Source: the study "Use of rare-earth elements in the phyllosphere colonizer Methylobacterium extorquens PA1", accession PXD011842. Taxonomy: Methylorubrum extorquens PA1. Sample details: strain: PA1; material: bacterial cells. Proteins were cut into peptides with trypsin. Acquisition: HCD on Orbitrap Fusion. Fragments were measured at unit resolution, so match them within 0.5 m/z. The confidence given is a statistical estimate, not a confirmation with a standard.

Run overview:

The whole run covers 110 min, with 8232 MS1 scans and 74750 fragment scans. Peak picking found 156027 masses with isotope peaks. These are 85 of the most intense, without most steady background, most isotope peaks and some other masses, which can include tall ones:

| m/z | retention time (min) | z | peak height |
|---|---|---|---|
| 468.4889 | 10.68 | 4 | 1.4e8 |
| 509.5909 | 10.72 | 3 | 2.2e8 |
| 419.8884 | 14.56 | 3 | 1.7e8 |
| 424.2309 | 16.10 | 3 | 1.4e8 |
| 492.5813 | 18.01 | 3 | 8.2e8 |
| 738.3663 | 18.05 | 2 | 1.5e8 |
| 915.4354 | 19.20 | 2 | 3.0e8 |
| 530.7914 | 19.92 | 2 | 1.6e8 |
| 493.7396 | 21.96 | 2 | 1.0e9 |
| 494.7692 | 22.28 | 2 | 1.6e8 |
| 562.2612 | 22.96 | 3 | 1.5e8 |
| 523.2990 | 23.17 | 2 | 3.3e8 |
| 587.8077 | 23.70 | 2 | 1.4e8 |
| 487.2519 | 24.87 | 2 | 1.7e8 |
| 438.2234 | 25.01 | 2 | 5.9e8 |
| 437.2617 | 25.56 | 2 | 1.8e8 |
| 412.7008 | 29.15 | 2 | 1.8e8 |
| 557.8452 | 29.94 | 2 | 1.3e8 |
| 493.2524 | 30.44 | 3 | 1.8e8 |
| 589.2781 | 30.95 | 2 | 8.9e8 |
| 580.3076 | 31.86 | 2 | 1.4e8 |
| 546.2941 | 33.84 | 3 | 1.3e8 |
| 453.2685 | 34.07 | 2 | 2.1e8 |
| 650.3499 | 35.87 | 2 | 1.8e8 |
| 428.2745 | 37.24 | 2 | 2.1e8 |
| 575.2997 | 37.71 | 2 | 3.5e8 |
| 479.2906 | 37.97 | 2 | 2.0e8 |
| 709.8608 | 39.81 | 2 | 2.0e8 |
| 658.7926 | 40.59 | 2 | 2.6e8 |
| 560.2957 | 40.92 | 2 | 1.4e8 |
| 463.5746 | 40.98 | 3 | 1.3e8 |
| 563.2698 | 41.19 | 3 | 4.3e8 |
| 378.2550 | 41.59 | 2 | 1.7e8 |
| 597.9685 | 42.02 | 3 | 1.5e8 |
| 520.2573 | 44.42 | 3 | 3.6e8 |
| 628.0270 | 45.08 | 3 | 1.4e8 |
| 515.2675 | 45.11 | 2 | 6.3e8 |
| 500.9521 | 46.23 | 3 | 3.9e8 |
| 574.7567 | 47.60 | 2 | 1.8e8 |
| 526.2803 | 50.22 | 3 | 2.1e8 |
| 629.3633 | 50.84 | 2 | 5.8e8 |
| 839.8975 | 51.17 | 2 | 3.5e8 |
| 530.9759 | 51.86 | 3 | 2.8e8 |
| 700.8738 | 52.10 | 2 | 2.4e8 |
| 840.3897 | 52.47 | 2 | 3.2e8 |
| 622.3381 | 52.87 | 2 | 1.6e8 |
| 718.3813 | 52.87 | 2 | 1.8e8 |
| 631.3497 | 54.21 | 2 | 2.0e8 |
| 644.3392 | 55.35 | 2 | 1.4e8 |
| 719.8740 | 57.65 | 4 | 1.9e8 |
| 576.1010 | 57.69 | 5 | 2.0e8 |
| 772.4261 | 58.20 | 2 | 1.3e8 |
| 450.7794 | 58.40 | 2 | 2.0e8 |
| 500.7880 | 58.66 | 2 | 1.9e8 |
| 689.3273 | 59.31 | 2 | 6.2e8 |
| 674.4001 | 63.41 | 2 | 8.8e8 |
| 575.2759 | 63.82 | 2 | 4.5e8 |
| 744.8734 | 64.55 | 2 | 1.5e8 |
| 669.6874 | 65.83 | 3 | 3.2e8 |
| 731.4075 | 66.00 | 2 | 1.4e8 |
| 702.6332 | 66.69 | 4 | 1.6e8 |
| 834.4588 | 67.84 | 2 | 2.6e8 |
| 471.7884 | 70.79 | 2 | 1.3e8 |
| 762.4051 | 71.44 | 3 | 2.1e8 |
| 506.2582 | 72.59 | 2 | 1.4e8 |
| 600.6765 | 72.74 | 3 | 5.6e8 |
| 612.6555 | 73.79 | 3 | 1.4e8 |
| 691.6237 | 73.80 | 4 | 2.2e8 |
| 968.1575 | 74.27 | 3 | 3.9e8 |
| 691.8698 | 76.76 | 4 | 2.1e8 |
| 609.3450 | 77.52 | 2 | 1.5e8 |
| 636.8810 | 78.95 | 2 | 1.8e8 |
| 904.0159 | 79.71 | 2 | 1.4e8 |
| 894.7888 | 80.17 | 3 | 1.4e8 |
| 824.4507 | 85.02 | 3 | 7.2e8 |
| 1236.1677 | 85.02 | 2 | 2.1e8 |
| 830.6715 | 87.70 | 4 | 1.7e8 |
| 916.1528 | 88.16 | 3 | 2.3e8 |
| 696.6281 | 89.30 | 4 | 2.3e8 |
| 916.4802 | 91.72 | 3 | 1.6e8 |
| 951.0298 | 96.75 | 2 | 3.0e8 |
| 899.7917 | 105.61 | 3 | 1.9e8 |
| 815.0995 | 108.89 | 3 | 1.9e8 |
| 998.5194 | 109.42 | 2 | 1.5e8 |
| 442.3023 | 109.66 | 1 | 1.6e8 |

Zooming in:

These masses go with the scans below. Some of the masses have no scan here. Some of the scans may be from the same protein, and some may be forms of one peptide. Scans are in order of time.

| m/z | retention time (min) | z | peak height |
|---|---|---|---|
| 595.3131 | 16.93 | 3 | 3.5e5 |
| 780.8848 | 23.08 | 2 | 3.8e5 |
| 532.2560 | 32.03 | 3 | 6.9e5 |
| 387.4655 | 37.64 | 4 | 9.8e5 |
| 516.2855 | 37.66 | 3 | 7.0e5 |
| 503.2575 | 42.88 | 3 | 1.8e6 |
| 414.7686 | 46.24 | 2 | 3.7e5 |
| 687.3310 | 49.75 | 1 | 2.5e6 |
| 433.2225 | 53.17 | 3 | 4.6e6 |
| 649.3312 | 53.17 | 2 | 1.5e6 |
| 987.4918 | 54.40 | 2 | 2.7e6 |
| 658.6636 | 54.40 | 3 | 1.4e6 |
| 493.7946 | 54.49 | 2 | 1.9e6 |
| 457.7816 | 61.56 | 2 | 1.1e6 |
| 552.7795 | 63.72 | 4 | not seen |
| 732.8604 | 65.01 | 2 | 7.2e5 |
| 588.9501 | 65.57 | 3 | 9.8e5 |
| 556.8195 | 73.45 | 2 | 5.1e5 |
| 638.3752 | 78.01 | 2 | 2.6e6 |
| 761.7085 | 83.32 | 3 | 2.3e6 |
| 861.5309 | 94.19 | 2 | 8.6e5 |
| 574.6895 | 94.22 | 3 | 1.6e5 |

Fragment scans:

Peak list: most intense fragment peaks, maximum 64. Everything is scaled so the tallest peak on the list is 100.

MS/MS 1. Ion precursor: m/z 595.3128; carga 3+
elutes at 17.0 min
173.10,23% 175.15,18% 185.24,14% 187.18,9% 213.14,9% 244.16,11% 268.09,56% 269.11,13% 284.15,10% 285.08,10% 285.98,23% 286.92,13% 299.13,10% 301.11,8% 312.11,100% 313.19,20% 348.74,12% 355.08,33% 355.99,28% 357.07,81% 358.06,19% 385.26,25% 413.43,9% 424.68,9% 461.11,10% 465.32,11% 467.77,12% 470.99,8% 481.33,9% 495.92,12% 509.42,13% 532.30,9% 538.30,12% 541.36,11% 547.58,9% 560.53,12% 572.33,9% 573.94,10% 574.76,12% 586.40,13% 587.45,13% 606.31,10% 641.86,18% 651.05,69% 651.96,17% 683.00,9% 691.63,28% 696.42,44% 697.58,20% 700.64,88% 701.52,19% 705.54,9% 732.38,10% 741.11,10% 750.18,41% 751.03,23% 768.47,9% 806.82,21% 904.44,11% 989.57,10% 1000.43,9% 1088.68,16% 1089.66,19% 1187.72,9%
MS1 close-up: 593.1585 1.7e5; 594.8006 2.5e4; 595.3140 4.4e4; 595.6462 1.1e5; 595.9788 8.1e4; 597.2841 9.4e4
Fragment ions: y_1 (175.15); y_2 (312.11); y_6 (696.42); y_6++ (348.74); y_8 (904.44); y_12++ (651.05); y_13++ (700.64); y_14++ (750.18); y_15++ (806.82); y_15+++ (538.30); b_2 (173.10); b_4 (385.26); b_6 (541.36); b_10++ (509.42); b_11 (1088.68); y_4-NH3 (481.33); b_3-H2O (268.09); y_6 isotope (697.58)
Likeliest peptide: ATLVVGTHTHAPTADHR
ID confidence: 99%
Source protein: TIGR00282 family metallophosphoesterase (KEC54_13265, A0AAX3WLG8, Methylorubrum extorquens)

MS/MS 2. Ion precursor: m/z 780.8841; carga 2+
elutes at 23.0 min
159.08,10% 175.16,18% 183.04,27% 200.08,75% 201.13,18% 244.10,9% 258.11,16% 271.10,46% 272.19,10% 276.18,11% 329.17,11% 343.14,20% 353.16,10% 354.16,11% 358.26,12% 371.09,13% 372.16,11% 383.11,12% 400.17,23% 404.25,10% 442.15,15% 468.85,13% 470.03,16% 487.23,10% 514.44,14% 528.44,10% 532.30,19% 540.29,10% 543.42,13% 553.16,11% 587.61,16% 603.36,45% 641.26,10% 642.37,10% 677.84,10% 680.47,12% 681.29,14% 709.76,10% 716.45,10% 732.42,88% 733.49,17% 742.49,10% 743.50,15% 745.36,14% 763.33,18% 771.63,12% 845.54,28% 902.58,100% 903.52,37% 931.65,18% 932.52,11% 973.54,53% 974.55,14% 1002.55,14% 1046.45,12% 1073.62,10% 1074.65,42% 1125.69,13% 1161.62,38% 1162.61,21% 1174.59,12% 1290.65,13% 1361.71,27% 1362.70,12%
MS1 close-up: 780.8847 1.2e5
Fragment ions: y_1 (175.16); y_2 (276.18); y_3 (404.25); y_4 (532.30); y_5 (603.36); y_6 (732.42); y_7 (845.54); y_8 (902.58); y_9 (973.54); y_10 (1074.65); y_11 (1161.62); y_12 (1290.65); y_13 (1361.71); y_14++ (745.36); b_2 (200.08); b_3 (271.10); b_4 (400.17); b_5 (487.23); b_8 (716.45); b_2-NH3 (183.04); b_4-NH3 (383.11); b_7-H2O (641.26); y_6 isotope (733.49); y_8 isotope (903.52); y_9 isotope (974.55); y_11 isotope (1162.61); y_13 isotope (1362.70)
Likeliest peptide: AQAESTAGIEAQQTR
ID confidence: 99%
Source protein: Uncharacterized protein (TK0001_3467, A0A2N9ARX1, Methylorubrum extorquens)

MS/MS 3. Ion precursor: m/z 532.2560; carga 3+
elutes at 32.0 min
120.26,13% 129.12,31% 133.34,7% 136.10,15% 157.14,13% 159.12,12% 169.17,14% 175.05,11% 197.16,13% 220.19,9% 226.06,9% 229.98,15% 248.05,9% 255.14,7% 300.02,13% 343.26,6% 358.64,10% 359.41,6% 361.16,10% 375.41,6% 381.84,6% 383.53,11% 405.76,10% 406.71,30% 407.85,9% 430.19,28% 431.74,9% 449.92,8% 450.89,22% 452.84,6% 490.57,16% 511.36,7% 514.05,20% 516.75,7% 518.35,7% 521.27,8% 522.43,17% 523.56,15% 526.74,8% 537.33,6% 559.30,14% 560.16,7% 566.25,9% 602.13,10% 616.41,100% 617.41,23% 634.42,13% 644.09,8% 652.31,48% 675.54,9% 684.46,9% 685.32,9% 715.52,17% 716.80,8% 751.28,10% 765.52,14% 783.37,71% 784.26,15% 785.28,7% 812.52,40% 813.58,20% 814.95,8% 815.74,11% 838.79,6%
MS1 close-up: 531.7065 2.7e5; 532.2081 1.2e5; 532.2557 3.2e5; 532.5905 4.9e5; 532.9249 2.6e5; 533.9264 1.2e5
Fragment ions: y_1 (175.05); y_3 (343.26); y_4 (430.19); y_5 (559.30); y_6 (616.41); y_7 (715.52); y_7++ (358.64); y_8 (812.52); y_8++ (406.71); b_6 (652.31); b_7 (783.37); b_9++ (490.57); y_2-NH3 (255.14); imm(Y) (136.10); y_5 isotope (560.16); y_6 isotope (617.41); b_7 isotope (784.26); y_8 isotope (813.58)
Likeliest peptide: KSDASYMPVGESAPR
ID confidence: 99%
Source protein: DUF4148 domain-containing protein (KEC54_17155, A0AAX3WC96, Methylorubrum extorquens)

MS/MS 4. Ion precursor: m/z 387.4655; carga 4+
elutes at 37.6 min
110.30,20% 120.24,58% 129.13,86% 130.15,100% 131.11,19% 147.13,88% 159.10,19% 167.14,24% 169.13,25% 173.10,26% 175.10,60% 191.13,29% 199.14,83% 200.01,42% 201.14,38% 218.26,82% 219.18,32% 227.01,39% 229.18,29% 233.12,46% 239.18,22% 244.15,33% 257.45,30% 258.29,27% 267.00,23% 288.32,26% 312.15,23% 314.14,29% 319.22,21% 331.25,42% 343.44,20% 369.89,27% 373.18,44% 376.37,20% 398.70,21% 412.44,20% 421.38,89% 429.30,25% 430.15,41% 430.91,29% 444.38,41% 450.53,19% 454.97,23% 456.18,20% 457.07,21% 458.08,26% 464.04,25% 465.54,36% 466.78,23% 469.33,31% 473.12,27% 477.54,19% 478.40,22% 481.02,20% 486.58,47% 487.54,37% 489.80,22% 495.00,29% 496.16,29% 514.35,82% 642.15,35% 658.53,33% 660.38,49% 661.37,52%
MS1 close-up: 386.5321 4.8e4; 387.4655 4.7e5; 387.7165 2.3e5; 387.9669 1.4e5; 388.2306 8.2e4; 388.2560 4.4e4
Fragment ions: y_1 (147.13); y_2 (218.26); y_3 (331.25); y_4 (444.38); y_6 (658.53); b_2 (229.18); y_1-H2O (129.13)
Likeliest peptide: MPESLGHHTILLAK
ID confidence: 99%
Source protein: Phytoene desaturase (crtI, A0AAX3WDA2, Methylorubrum extorquens)

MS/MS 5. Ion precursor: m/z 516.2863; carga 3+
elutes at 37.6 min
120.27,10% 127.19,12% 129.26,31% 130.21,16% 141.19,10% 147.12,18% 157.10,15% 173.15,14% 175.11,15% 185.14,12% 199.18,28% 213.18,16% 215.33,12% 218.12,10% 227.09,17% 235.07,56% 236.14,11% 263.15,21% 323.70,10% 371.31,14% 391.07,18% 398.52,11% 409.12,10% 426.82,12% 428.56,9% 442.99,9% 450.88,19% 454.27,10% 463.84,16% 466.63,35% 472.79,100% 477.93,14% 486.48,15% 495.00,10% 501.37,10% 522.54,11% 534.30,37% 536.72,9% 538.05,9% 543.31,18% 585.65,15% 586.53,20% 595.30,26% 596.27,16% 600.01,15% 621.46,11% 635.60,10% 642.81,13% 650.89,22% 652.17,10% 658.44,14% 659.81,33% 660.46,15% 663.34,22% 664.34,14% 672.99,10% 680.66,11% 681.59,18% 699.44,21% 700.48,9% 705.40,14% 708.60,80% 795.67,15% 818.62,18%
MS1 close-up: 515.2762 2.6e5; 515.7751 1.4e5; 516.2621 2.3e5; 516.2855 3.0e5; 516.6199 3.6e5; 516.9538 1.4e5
Same neutral mass as scan 4, at another charge and at about the same time. Recurring here: that scan's y_1, y_2 and y_6.
Fragment ions: y_1 (147.12); y_2 (218.12); y_6 (658.44); y_7++ (398.52); y_8++ (466.63); y_11++ (595.30); y_12++ (659.81); y_13++ (708.60); y_13+++ (472.79); y_1-H2O (129.26)
Likeliest peptide: MPESLGHHTILLAK
ID confidence: 99%
Source protein: Phytoene desaturase (crtI, A0AAX3WDA2, Methylorubrum extorquens)

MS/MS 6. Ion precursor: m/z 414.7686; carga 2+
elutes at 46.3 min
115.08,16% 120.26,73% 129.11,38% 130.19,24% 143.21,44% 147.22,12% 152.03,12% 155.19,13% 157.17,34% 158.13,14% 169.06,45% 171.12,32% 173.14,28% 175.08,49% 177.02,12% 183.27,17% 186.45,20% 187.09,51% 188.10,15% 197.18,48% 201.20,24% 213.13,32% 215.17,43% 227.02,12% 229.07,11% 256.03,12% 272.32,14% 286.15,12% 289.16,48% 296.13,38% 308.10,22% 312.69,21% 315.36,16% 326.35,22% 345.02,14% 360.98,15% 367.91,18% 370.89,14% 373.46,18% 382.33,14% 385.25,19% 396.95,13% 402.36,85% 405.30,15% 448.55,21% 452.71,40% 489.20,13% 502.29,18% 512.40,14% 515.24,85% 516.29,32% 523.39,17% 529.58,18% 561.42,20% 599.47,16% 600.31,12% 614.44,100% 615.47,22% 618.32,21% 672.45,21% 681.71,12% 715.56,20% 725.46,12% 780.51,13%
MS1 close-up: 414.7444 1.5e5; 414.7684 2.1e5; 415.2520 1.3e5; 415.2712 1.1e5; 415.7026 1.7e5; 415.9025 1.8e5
Fragment ions: y_1 (175.08); y_3 (289.16); y_4 (402.36); y_5 (515.24); y_6 (614.44); y_7 (715.56); b_2 (215.17); y_1-H2O (157.17); y_4-NH3 (385.25); b_2-H2O (197.18); b_3-H2O (296.13); a_2 (187.09); a_3 (286.15); y_5 isotope (516.29); y_6 isotope (615.47)
Likeliest peptide: LTVILGGR
ID confidence: 90%
Source protein: DUF427 domain-containing protein (KEC54_25340, A0AAX3WG87, Methylorubrum extorquens)

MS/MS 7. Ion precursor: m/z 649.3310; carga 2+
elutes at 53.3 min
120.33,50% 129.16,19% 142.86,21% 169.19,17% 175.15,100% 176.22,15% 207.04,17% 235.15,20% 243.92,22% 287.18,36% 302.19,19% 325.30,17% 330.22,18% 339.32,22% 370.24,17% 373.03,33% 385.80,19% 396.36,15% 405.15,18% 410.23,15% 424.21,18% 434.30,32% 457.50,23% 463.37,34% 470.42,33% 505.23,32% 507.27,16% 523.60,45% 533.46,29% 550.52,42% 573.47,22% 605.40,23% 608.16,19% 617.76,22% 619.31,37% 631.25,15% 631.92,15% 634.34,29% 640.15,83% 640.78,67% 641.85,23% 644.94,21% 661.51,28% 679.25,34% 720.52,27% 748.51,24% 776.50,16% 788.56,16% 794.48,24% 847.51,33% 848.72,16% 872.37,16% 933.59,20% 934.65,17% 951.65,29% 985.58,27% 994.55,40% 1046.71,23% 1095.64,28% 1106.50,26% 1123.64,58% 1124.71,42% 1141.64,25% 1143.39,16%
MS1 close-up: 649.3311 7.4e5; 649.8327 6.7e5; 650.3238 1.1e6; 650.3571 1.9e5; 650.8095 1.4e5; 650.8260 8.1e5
Fragment ions: y_1 (175.15); y_4 (550.52); y_5 (679.25); y_6 (794.48); b_2 (235.15); b_5 (619.31); b_6 (748.51); b_7 (847.51); b_8 (994.55); b_9 (1123.64); y_6-H2O (776.50); b_3-H2O (330.22); b_9-NH3 (1106.50); a_2 (207.04); parent-H2O++ (640.15); b_9 isotope (1124.71)
Likeliest peptide: FSLRDEVFER
ID confidence: 99%
Source protein: TIM44-like domain-containing protein (KEC54_12730, A0AAX3WLQ0, Methylorubrum extorquens)

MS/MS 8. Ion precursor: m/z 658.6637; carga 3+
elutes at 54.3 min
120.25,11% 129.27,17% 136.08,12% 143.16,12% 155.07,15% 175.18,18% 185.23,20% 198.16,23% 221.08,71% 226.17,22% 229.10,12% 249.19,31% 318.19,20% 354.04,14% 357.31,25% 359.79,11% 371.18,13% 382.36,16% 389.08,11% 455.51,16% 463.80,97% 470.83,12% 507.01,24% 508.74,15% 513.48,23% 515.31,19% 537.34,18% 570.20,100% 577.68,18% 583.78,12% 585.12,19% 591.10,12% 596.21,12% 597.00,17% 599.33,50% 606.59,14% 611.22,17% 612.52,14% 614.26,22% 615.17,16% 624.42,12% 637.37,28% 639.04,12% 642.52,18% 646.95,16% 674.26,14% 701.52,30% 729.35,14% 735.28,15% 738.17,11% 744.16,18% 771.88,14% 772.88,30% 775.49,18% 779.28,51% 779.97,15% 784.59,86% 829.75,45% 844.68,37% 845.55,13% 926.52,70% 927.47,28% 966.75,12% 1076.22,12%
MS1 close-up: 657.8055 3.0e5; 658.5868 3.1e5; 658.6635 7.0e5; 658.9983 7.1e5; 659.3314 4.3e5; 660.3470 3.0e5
Fragment ions: y_1 (175.18); y_4 (513.48); y_5 (570.20); y_6 (701.52); y_7 (772.88); y_8 (829.75); y_9 (926.52); y_9++ (463.80); y_16++ (784.59); b_2 (249.19); b_14++ (637.37); b_17++ (779.97); b_3-H2O (318.19); a_2 (221.08); imm(F) (120.25); y_9 isotope (927.47)
Likeliest peptide: TFSAPPSTATSPGAMGPIQR
ID confidence: 99%
Source protein: TIM44-like domain-containing protein (KEC54_12730, A0AAX3WLQ0, Methylorubrum extorquens)

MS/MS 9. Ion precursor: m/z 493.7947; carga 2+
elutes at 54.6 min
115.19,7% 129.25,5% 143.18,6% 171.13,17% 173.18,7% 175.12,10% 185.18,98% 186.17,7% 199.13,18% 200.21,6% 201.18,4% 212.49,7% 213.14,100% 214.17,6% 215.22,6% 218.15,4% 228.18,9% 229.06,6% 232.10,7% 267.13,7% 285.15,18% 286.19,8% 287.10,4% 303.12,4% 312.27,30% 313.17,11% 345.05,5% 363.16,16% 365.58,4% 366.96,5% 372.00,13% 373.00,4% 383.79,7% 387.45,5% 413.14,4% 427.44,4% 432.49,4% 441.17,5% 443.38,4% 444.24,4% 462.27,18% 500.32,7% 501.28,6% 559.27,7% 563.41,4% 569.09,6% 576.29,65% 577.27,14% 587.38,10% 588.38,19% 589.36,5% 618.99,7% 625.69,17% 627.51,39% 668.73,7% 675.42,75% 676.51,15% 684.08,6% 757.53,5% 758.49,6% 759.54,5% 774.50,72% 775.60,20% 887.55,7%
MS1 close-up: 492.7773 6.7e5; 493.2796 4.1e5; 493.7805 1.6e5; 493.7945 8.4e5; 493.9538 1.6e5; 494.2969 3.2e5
Fragment ions: y_1 (175.12); y_2 (232.10); y_3 (363.16); y_4 (462.27); y_5 (576.29); y_6 (675.42); y_7 (774.50); y_8 (887.55); b_2 (213.14); b_3 (312.27); y_5-NH3 (559.27); a_2 (185.18); y_5 isotope (577.27); y_6 isotope (676.51); y_7 isotope (775.60)
Likeliest peptide: VLVVNVMGR
ID confidence: 99%
Source protein: TIGR00282 family metallophosphoesterase (KEC54_13265, A0AAX3WLG8, Methylorubrum extorquens)

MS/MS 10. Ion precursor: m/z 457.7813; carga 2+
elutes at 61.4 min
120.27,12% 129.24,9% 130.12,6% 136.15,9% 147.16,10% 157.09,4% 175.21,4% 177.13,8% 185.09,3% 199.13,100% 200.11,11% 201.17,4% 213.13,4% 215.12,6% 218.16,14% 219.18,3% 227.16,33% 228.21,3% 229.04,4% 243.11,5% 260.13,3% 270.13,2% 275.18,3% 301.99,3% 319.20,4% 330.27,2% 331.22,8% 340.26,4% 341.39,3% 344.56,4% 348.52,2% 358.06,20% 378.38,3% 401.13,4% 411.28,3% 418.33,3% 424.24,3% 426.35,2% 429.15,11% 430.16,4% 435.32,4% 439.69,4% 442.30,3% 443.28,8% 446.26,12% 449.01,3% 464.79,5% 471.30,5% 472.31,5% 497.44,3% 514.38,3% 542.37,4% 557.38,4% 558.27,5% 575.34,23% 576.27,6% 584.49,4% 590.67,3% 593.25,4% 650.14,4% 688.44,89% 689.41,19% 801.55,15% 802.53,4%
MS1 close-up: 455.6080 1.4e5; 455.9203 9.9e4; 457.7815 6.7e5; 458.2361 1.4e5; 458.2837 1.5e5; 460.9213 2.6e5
Fragment ions: y_1 (147.16); y_2 (218.16); y_3 (331.22); y_4 (446.26); y_5 (575.34); y_6 (688.44); y_7 (801.55); b_2 (227.16); b_3 (340.26); b_5 (584.49); y_5-H2O (557.38); y_5-NH3 (558.27); a_2 (199.13); y_5 isotope (576.27); y_6 isotope (689.41); y_7 isotope (802.53)
Likeliest peptide: LLIEDLAK
ID confidence: 99%
Source protein: Phytoene desaturase (crtI, A0AAX3WDA2, Methylorubrum extorquens)

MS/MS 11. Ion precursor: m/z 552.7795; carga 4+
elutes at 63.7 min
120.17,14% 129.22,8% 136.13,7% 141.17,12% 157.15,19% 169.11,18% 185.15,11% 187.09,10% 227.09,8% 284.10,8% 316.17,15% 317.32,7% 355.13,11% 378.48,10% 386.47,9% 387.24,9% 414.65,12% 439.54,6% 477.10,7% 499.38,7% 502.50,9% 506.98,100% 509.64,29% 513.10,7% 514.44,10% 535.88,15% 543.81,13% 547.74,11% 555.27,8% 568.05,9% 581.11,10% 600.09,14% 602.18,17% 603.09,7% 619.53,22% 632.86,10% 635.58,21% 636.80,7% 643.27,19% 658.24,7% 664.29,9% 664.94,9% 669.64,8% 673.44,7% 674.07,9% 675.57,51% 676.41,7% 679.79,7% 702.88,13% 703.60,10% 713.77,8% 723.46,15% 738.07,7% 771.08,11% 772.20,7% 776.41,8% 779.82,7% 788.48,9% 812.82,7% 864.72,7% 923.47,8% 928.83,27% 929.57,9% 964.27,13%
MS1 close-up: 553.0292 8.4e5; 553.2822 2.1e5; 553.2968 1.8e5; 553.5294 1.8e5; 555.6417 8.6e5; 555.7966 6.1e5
Fragment ions: y_6 (776.41); y_7 (923.47); y_8++ (535.88); y_9++ (600.09); y_10++ (664.29); y_11++ (713.77); y_12++ (771.08); y_12+++ (514.44); y_14+++ (581.11); y_15++ (928.83); y_15+++ (619.53); y_16++ (964.27); y_17+++ (675.57); b_2 (185.15); y_1-H2O (129.22); y_3-NH3 (387.24); a_2 (157.15); b_12++ or y_16+++ (643.27); imm(F) (120.17)
Likeliest peptide: LAPADAENVEKFFEENRTK
ID confidence: 99%
Source protein: Phytoene desaturase (crtI, A0AAX3WDA2, Methylorubrum extorquens)

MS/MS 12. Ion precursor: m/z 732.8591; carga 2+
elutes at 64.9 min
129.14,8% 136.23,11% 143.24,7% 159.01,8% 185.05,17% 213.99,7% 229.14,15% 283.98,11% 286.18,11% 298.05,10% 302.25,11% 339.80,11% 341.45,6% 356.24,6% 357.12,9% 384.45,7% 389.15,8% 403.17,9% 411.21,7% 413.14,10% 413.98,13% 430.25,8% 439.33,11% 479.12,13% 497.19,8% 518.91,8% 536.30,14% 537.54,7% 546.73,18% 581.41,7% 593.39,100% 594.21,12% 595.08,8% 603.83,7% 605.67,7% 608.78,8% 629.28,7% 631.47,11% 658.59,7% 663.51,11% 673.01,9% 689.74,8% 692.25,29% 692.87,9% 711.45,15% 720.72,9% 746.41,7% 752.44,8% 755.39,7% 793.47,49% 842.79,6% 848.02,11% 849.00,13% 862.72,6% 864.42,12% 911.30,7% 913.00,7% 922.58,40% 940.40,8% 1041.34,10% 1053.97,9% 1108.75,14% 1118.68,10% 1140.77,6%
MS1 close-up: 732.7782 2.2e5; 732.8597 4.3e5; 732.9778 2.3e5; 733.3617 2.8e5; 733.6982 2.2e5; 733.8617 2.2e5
Fragment ions: y_3 (439.33); y_4 (536.30); y_5 (593.39); y_7 (793.47); y_8 (922.58); y_9 (1108.75); b_2 (129.14); b_4 (357.12); b_7-H2O (755.39); imm(Y) (136.23); y_5 isotope (594.21)
Likeliest peptide: AGIDWETVGPTYR
ID confidence: 99%
Source protein: Phytoene desaturase (crtI, A0AAX3WDA2, Methylorubrum extorquens)

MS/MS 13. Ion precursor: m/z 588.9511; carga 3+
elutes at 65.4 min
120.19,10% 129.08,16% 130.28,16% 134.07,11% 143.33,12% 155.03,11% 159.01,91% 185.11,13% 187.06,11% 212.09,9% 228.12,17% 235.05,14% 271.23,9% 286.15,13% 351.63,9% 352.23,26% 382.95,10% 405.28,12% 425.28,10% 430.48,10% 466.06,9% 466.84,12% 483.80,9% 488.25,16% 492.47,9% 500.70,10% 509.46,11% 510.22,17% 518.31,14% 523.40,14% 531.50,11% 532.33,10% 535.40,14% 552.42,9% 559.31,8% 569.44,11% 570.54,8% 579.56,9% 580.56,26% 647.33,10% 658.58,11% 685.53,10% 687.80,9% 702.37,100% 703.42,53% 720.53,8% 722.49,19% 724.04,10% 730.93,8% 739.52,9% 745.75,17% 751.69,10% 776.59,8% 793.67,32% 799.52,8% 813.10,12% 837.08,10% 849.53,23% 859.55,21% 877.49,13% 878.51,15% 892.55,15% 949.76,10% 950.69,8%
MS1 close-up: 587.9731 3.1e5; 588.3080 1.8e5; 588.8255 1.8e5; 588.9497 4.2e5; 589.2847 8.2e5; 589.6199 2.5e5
Fragment ions: y_1 (134.07); y_5 (702.37); b_4 (405.28); b_5 (518.31); b_6 (647.33); b_7 (776.59); b_8 (877.49); imm(W) (159.01); y_5 isotope (703.42)
Likeliest peptide: LGPHLEETWPREWD
ID confidence: 98%
Source protein: TIGR00282 family metallophosphoesterase (KEC54_13265, A0AAX3WLG8, Methylorubrum extorquens)

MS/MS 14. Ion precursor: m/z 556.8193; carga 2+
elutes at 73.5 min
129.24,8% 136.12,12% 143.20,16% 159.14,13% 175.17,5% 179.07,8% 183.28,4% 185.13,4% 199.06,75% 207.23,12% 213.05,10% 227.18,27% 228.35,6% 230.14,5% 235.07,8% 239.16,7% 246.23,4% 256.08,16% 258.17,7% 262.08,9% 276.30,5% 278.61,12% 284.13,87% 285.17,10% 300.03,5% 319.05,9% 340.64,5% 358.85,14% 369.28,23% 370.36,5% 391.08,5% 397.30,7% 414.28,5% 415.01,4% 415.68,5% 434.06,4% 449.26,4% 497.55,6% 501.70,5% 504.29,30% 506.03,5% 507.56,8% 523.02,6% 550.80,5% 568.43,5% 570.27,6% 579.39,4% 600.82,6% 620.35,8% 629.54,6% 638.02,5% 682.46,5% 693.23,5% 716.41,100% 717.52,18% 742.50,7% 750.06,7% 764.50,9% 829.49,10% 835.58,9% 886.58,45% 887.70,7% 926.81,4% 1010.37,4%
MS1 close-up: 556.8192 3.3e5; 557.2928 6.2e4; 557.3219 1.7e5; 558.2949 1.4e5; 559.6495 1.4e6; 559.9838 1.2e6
Fragment ions: y_1 (175.17); y_2 (262.08); y_3 (391.08); y_4 (504.29); y_6 (716.41); y_6++ (358.85); y_7 (829.49); y_8 (886.58); b_2 (227.18); b_3 (284.13); b_4 (397.30); a_2 (199.06); a_3 (256.08); a_4 (369.28); y_6 isotope (717.52); y_8 isotope (887.70)
Likeliest peptide: LLGLPDIESR
ID confidence: 99%
Source protein: Phytoene desaturase (crtI, A0AAX3WDA2, Methylorubrum extorquens)

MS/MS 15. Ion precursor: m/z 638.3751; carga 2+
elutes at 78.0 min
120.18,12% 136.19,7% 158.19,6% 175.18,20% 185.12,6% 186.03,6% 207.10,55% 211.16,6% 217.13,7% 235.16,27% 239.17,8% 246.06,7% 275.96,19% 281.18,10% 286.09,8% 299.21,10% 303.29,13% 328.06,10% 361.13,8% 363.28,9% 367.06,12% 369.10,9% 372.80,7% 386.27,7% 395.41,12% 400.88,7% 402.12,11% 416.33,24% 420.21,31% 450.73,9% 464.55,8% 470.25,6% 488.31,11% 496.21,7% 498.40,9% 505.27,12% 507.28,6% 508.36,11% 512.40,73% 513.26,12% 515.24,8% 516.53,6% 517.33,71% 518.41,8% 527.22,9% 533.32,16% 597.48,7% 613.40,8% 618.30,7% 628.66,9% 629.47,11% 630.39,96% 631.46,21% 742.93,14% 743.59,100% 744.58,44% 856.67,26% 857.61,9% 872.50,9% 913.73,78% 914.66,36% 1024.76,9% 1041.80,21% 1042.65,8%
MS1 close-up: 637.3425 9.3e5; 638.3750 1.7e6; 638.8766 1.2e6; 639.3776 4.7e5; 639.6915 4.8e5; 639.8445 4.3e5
Fragment ions: y_1 (175.18); y_2 (303.29); y_3 (416.33); y_4 (517.33); y_5 (630.39); y_6 (743.59); y_7 (856.67); y_8 (913.73); y_9 (1041.80); b_2 (235.16); b_3 (363.28); b_4 (420.21); b_5 (533.32); y_1-NH3 (158.19); y_5-NH3 (613.40); y_9-H2O++ (512.40); b_2-H2O (217.13); b_5-H2O (515.24); a_2 (207.10); imm(F) (120.18); y_4 isotope (518.41); y_5 isotope (631.46); y_6 isotope (744.58); y_7 isotope (857.61); y_8 isotope (914.66); y_9 isotope (1042.65)
Likeliest peptide: SFQGLILTLQR
ID confidence: 99%
Source protein: Glycine--tRNA ligase alpha subunit (glyQ, A0AAX3WA08, Methylorubrum extorquens)

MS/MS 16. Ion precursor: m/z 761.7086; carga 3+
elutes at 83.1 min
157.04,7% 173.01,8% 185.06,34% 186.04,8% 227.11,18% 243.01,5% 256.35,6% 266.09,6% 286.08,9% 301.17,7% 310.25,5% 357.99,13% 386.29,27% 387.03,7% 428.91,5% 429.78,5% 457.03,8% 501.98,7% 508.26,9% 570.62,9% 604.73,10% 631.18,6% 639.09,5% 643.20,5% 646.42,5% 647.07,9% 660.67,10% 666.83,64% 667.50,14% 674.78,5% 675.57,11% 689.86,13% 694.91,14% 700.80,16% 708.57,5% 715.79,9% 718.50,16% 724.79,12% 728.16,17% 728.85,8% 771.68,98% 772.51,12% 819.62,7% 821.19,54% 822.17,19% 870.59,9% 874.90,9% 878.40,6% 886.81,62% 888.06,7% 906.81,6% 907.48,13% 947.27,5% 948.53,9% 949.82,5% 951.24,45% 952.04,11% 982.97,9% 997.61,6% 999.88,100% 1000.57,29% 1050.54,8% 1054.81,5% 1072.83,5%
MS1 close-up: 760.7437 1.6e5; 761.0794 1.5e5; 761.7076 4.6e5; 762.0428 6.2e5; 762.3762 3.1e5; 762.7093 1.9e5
Fragment ions: y_11++ (646.42); y_12++ (728.16); y_14++ (821.19); y_16++ (951.24); y_17++ (999.88); y_17+++ (666.83); y_18+++ (700.80); b_2 (185.06); b_10++ (570.62); y_9-H2O (997.61); y_7 or y_13++ (771.68); y_15++ or y_8 (886.81)
Likeliest peptide: LATPEMVSYFEEDLRANAAR
ID confidence: 99%
Source protein: TIM44-like domain-containing protein (KEC54_12730, A0AAX3WLQ0, Methylorubrum extorquens)

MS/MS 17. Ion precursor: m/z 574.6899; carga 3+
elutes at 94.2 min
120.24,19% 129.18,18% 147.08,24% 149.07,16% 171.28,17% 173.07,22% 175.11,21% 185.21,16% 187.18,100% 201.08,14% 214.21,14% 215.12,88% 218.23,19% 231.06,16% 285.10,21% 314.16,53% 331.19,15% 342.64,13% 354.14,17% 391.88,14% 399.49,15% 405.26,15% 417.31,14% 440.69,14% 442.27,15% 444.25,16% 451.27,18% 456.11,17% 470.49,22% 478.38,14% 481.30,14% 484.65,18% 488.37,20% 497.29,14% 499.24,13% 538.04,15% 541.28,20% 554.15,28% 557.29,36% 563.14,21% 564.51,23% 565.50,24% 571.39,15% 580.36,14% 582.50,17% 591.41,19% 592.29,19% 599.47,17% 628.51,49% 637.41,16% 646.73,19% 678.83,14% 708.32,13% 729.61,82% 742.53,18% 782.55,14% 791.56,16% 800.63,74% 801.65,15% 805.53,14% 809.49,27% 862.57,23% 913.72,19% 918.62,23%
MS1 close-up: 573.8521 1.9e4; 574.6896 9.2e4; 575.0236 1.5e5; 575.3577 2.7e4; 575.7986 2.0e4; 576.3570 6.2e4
Fragment ions: y_1 (147.08); y_2 (218.23); y_3 (331.19); y_4 (444.25); y_5 (557.29); y_6 (628.51); y_7 (729.61); y_8 (800.63); y_9 (913.72); y_12++ (563.14); y_13++ (591.41); b_2 (215.12); b_3 (314.16); b_6 (541.28); b_10 (809.49); b_10++ (405.26); b_12++ (497.29); y_1-H2O (129.18); y_8-H2O (782.55); b_7-H2O (580.36); a_2 (187.18); y_8 isotope (801.65)
Likeliest peptide: TIVVGAGPGGLATALLLAK
ID confidence: 99%
Source protein: Phytoene desaturase (crtI, A0AAX3WDA2, Methylorubrum extorquens)

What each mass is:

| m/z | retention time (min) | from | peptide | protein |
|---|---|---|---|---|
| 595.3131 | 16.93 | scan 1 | ATLVVGTHTHAPTADHR | TIGR00282 family metallophosphoesterase (A0AAX3WLG8) |
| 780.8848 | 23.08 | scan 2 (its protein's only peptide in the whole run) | AQAESTAGIEAQQTR | Uncharacterized protein (A0A2N9ARX1) (rests on one peptide) |
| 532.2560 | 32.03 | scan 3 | KSDASYMPVGESAPR | DUF4148 domain-containing protein (A0AAX3WC96) |
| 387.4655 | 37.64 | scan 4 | MPESLGHHTILLAK | crtI |
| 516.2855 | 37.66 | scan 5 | MPESLGHHTILLAK | crtI |
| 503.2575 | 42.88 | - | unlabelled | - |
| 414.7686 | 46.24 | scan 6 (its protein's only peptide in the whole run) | LTVILGGR | DUF427 domain-containing protein (A0AAX3WG87) (rests on one peptide) |
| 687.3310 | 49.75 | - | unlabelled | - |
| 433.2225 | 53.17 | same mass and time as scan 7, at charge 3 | FSLRDEVFER | TIM44-like domain-containing protein (A0AAX3WLQ0) |
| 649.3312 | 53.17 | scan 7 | FSLRDEVFER | TIM44-like domain-containing protein (A0AAX3WLQ0) |
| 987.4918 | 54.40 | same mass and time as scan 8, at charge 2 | TFSAPPSTATSPGAMGPIQR | TIM44-like domain-containing protein (A0AAX3WLQ0) |
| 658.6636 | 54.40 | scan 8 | TFSAPPSTATSPGAMGPIQR | TIM44-like domain-containing protein (A0AAX3WLQ0) |
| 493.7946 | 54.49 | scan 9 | VLVVNVMGR | TIGR00282 family metallophosphoesterase (A0AAX3WLG8) |
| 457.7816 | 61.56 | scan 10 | LLIEDLAK | crtI |
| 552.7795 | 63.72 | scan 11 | LAPADAENVEKFFEENRTK | crtI |
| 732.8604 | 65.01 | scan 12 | AGIDWETVGPTYR | crtI |
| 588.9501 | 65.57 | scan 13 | LGPHLEETWPREWD | TIGR00282 family metallophosphoesterase (A0AAX3WLG8) |
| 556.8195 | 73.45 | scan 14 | LLGLPDIESR | crtI |
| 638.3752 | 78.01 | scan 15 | SFQGLILTLQR | glyQ |
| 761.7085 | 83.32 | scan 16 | LATPEMVSYFEEDLRANAAR | TIM44-like domain-containing protein (A0AAX3WLQ0) |
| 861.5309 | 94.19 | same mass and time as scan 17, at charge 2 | TIVVGAGPGGLATALLLAK | crtI |
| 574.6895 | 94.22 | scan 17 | TIVVGAGPGGLATALLLAK | crtI |

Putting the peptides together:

- Scans 1, 9 and 13: 3 peptides of TIGR00282 family metallophosphoesterase (KEC54_13265, A0AAX3WLG8, Methylorubrum extorquens). These scans cover residues 111-119, 171-187 and 260-273 of its 273 residues.
- Scans 4, 5, 10, 11, 12, 14 and 17: 6 peptides of Phytoene desaturase (crtI, A0AAX3WDA2, Methylorubrum extorquens). These scans cover residues 16-34, 130-148, 334-347, 398-410, 419-428 and 500-507 of its 530 residues.
- Scans 7, 8 and 16: 3 peptides of TIM44-like domain-containing protein (KEC54_12730, A0AAX3WLQ0, Methylorubrum extorquens). These scans cover residues 45-64, 221-240 and 274-283 of its 319 residues.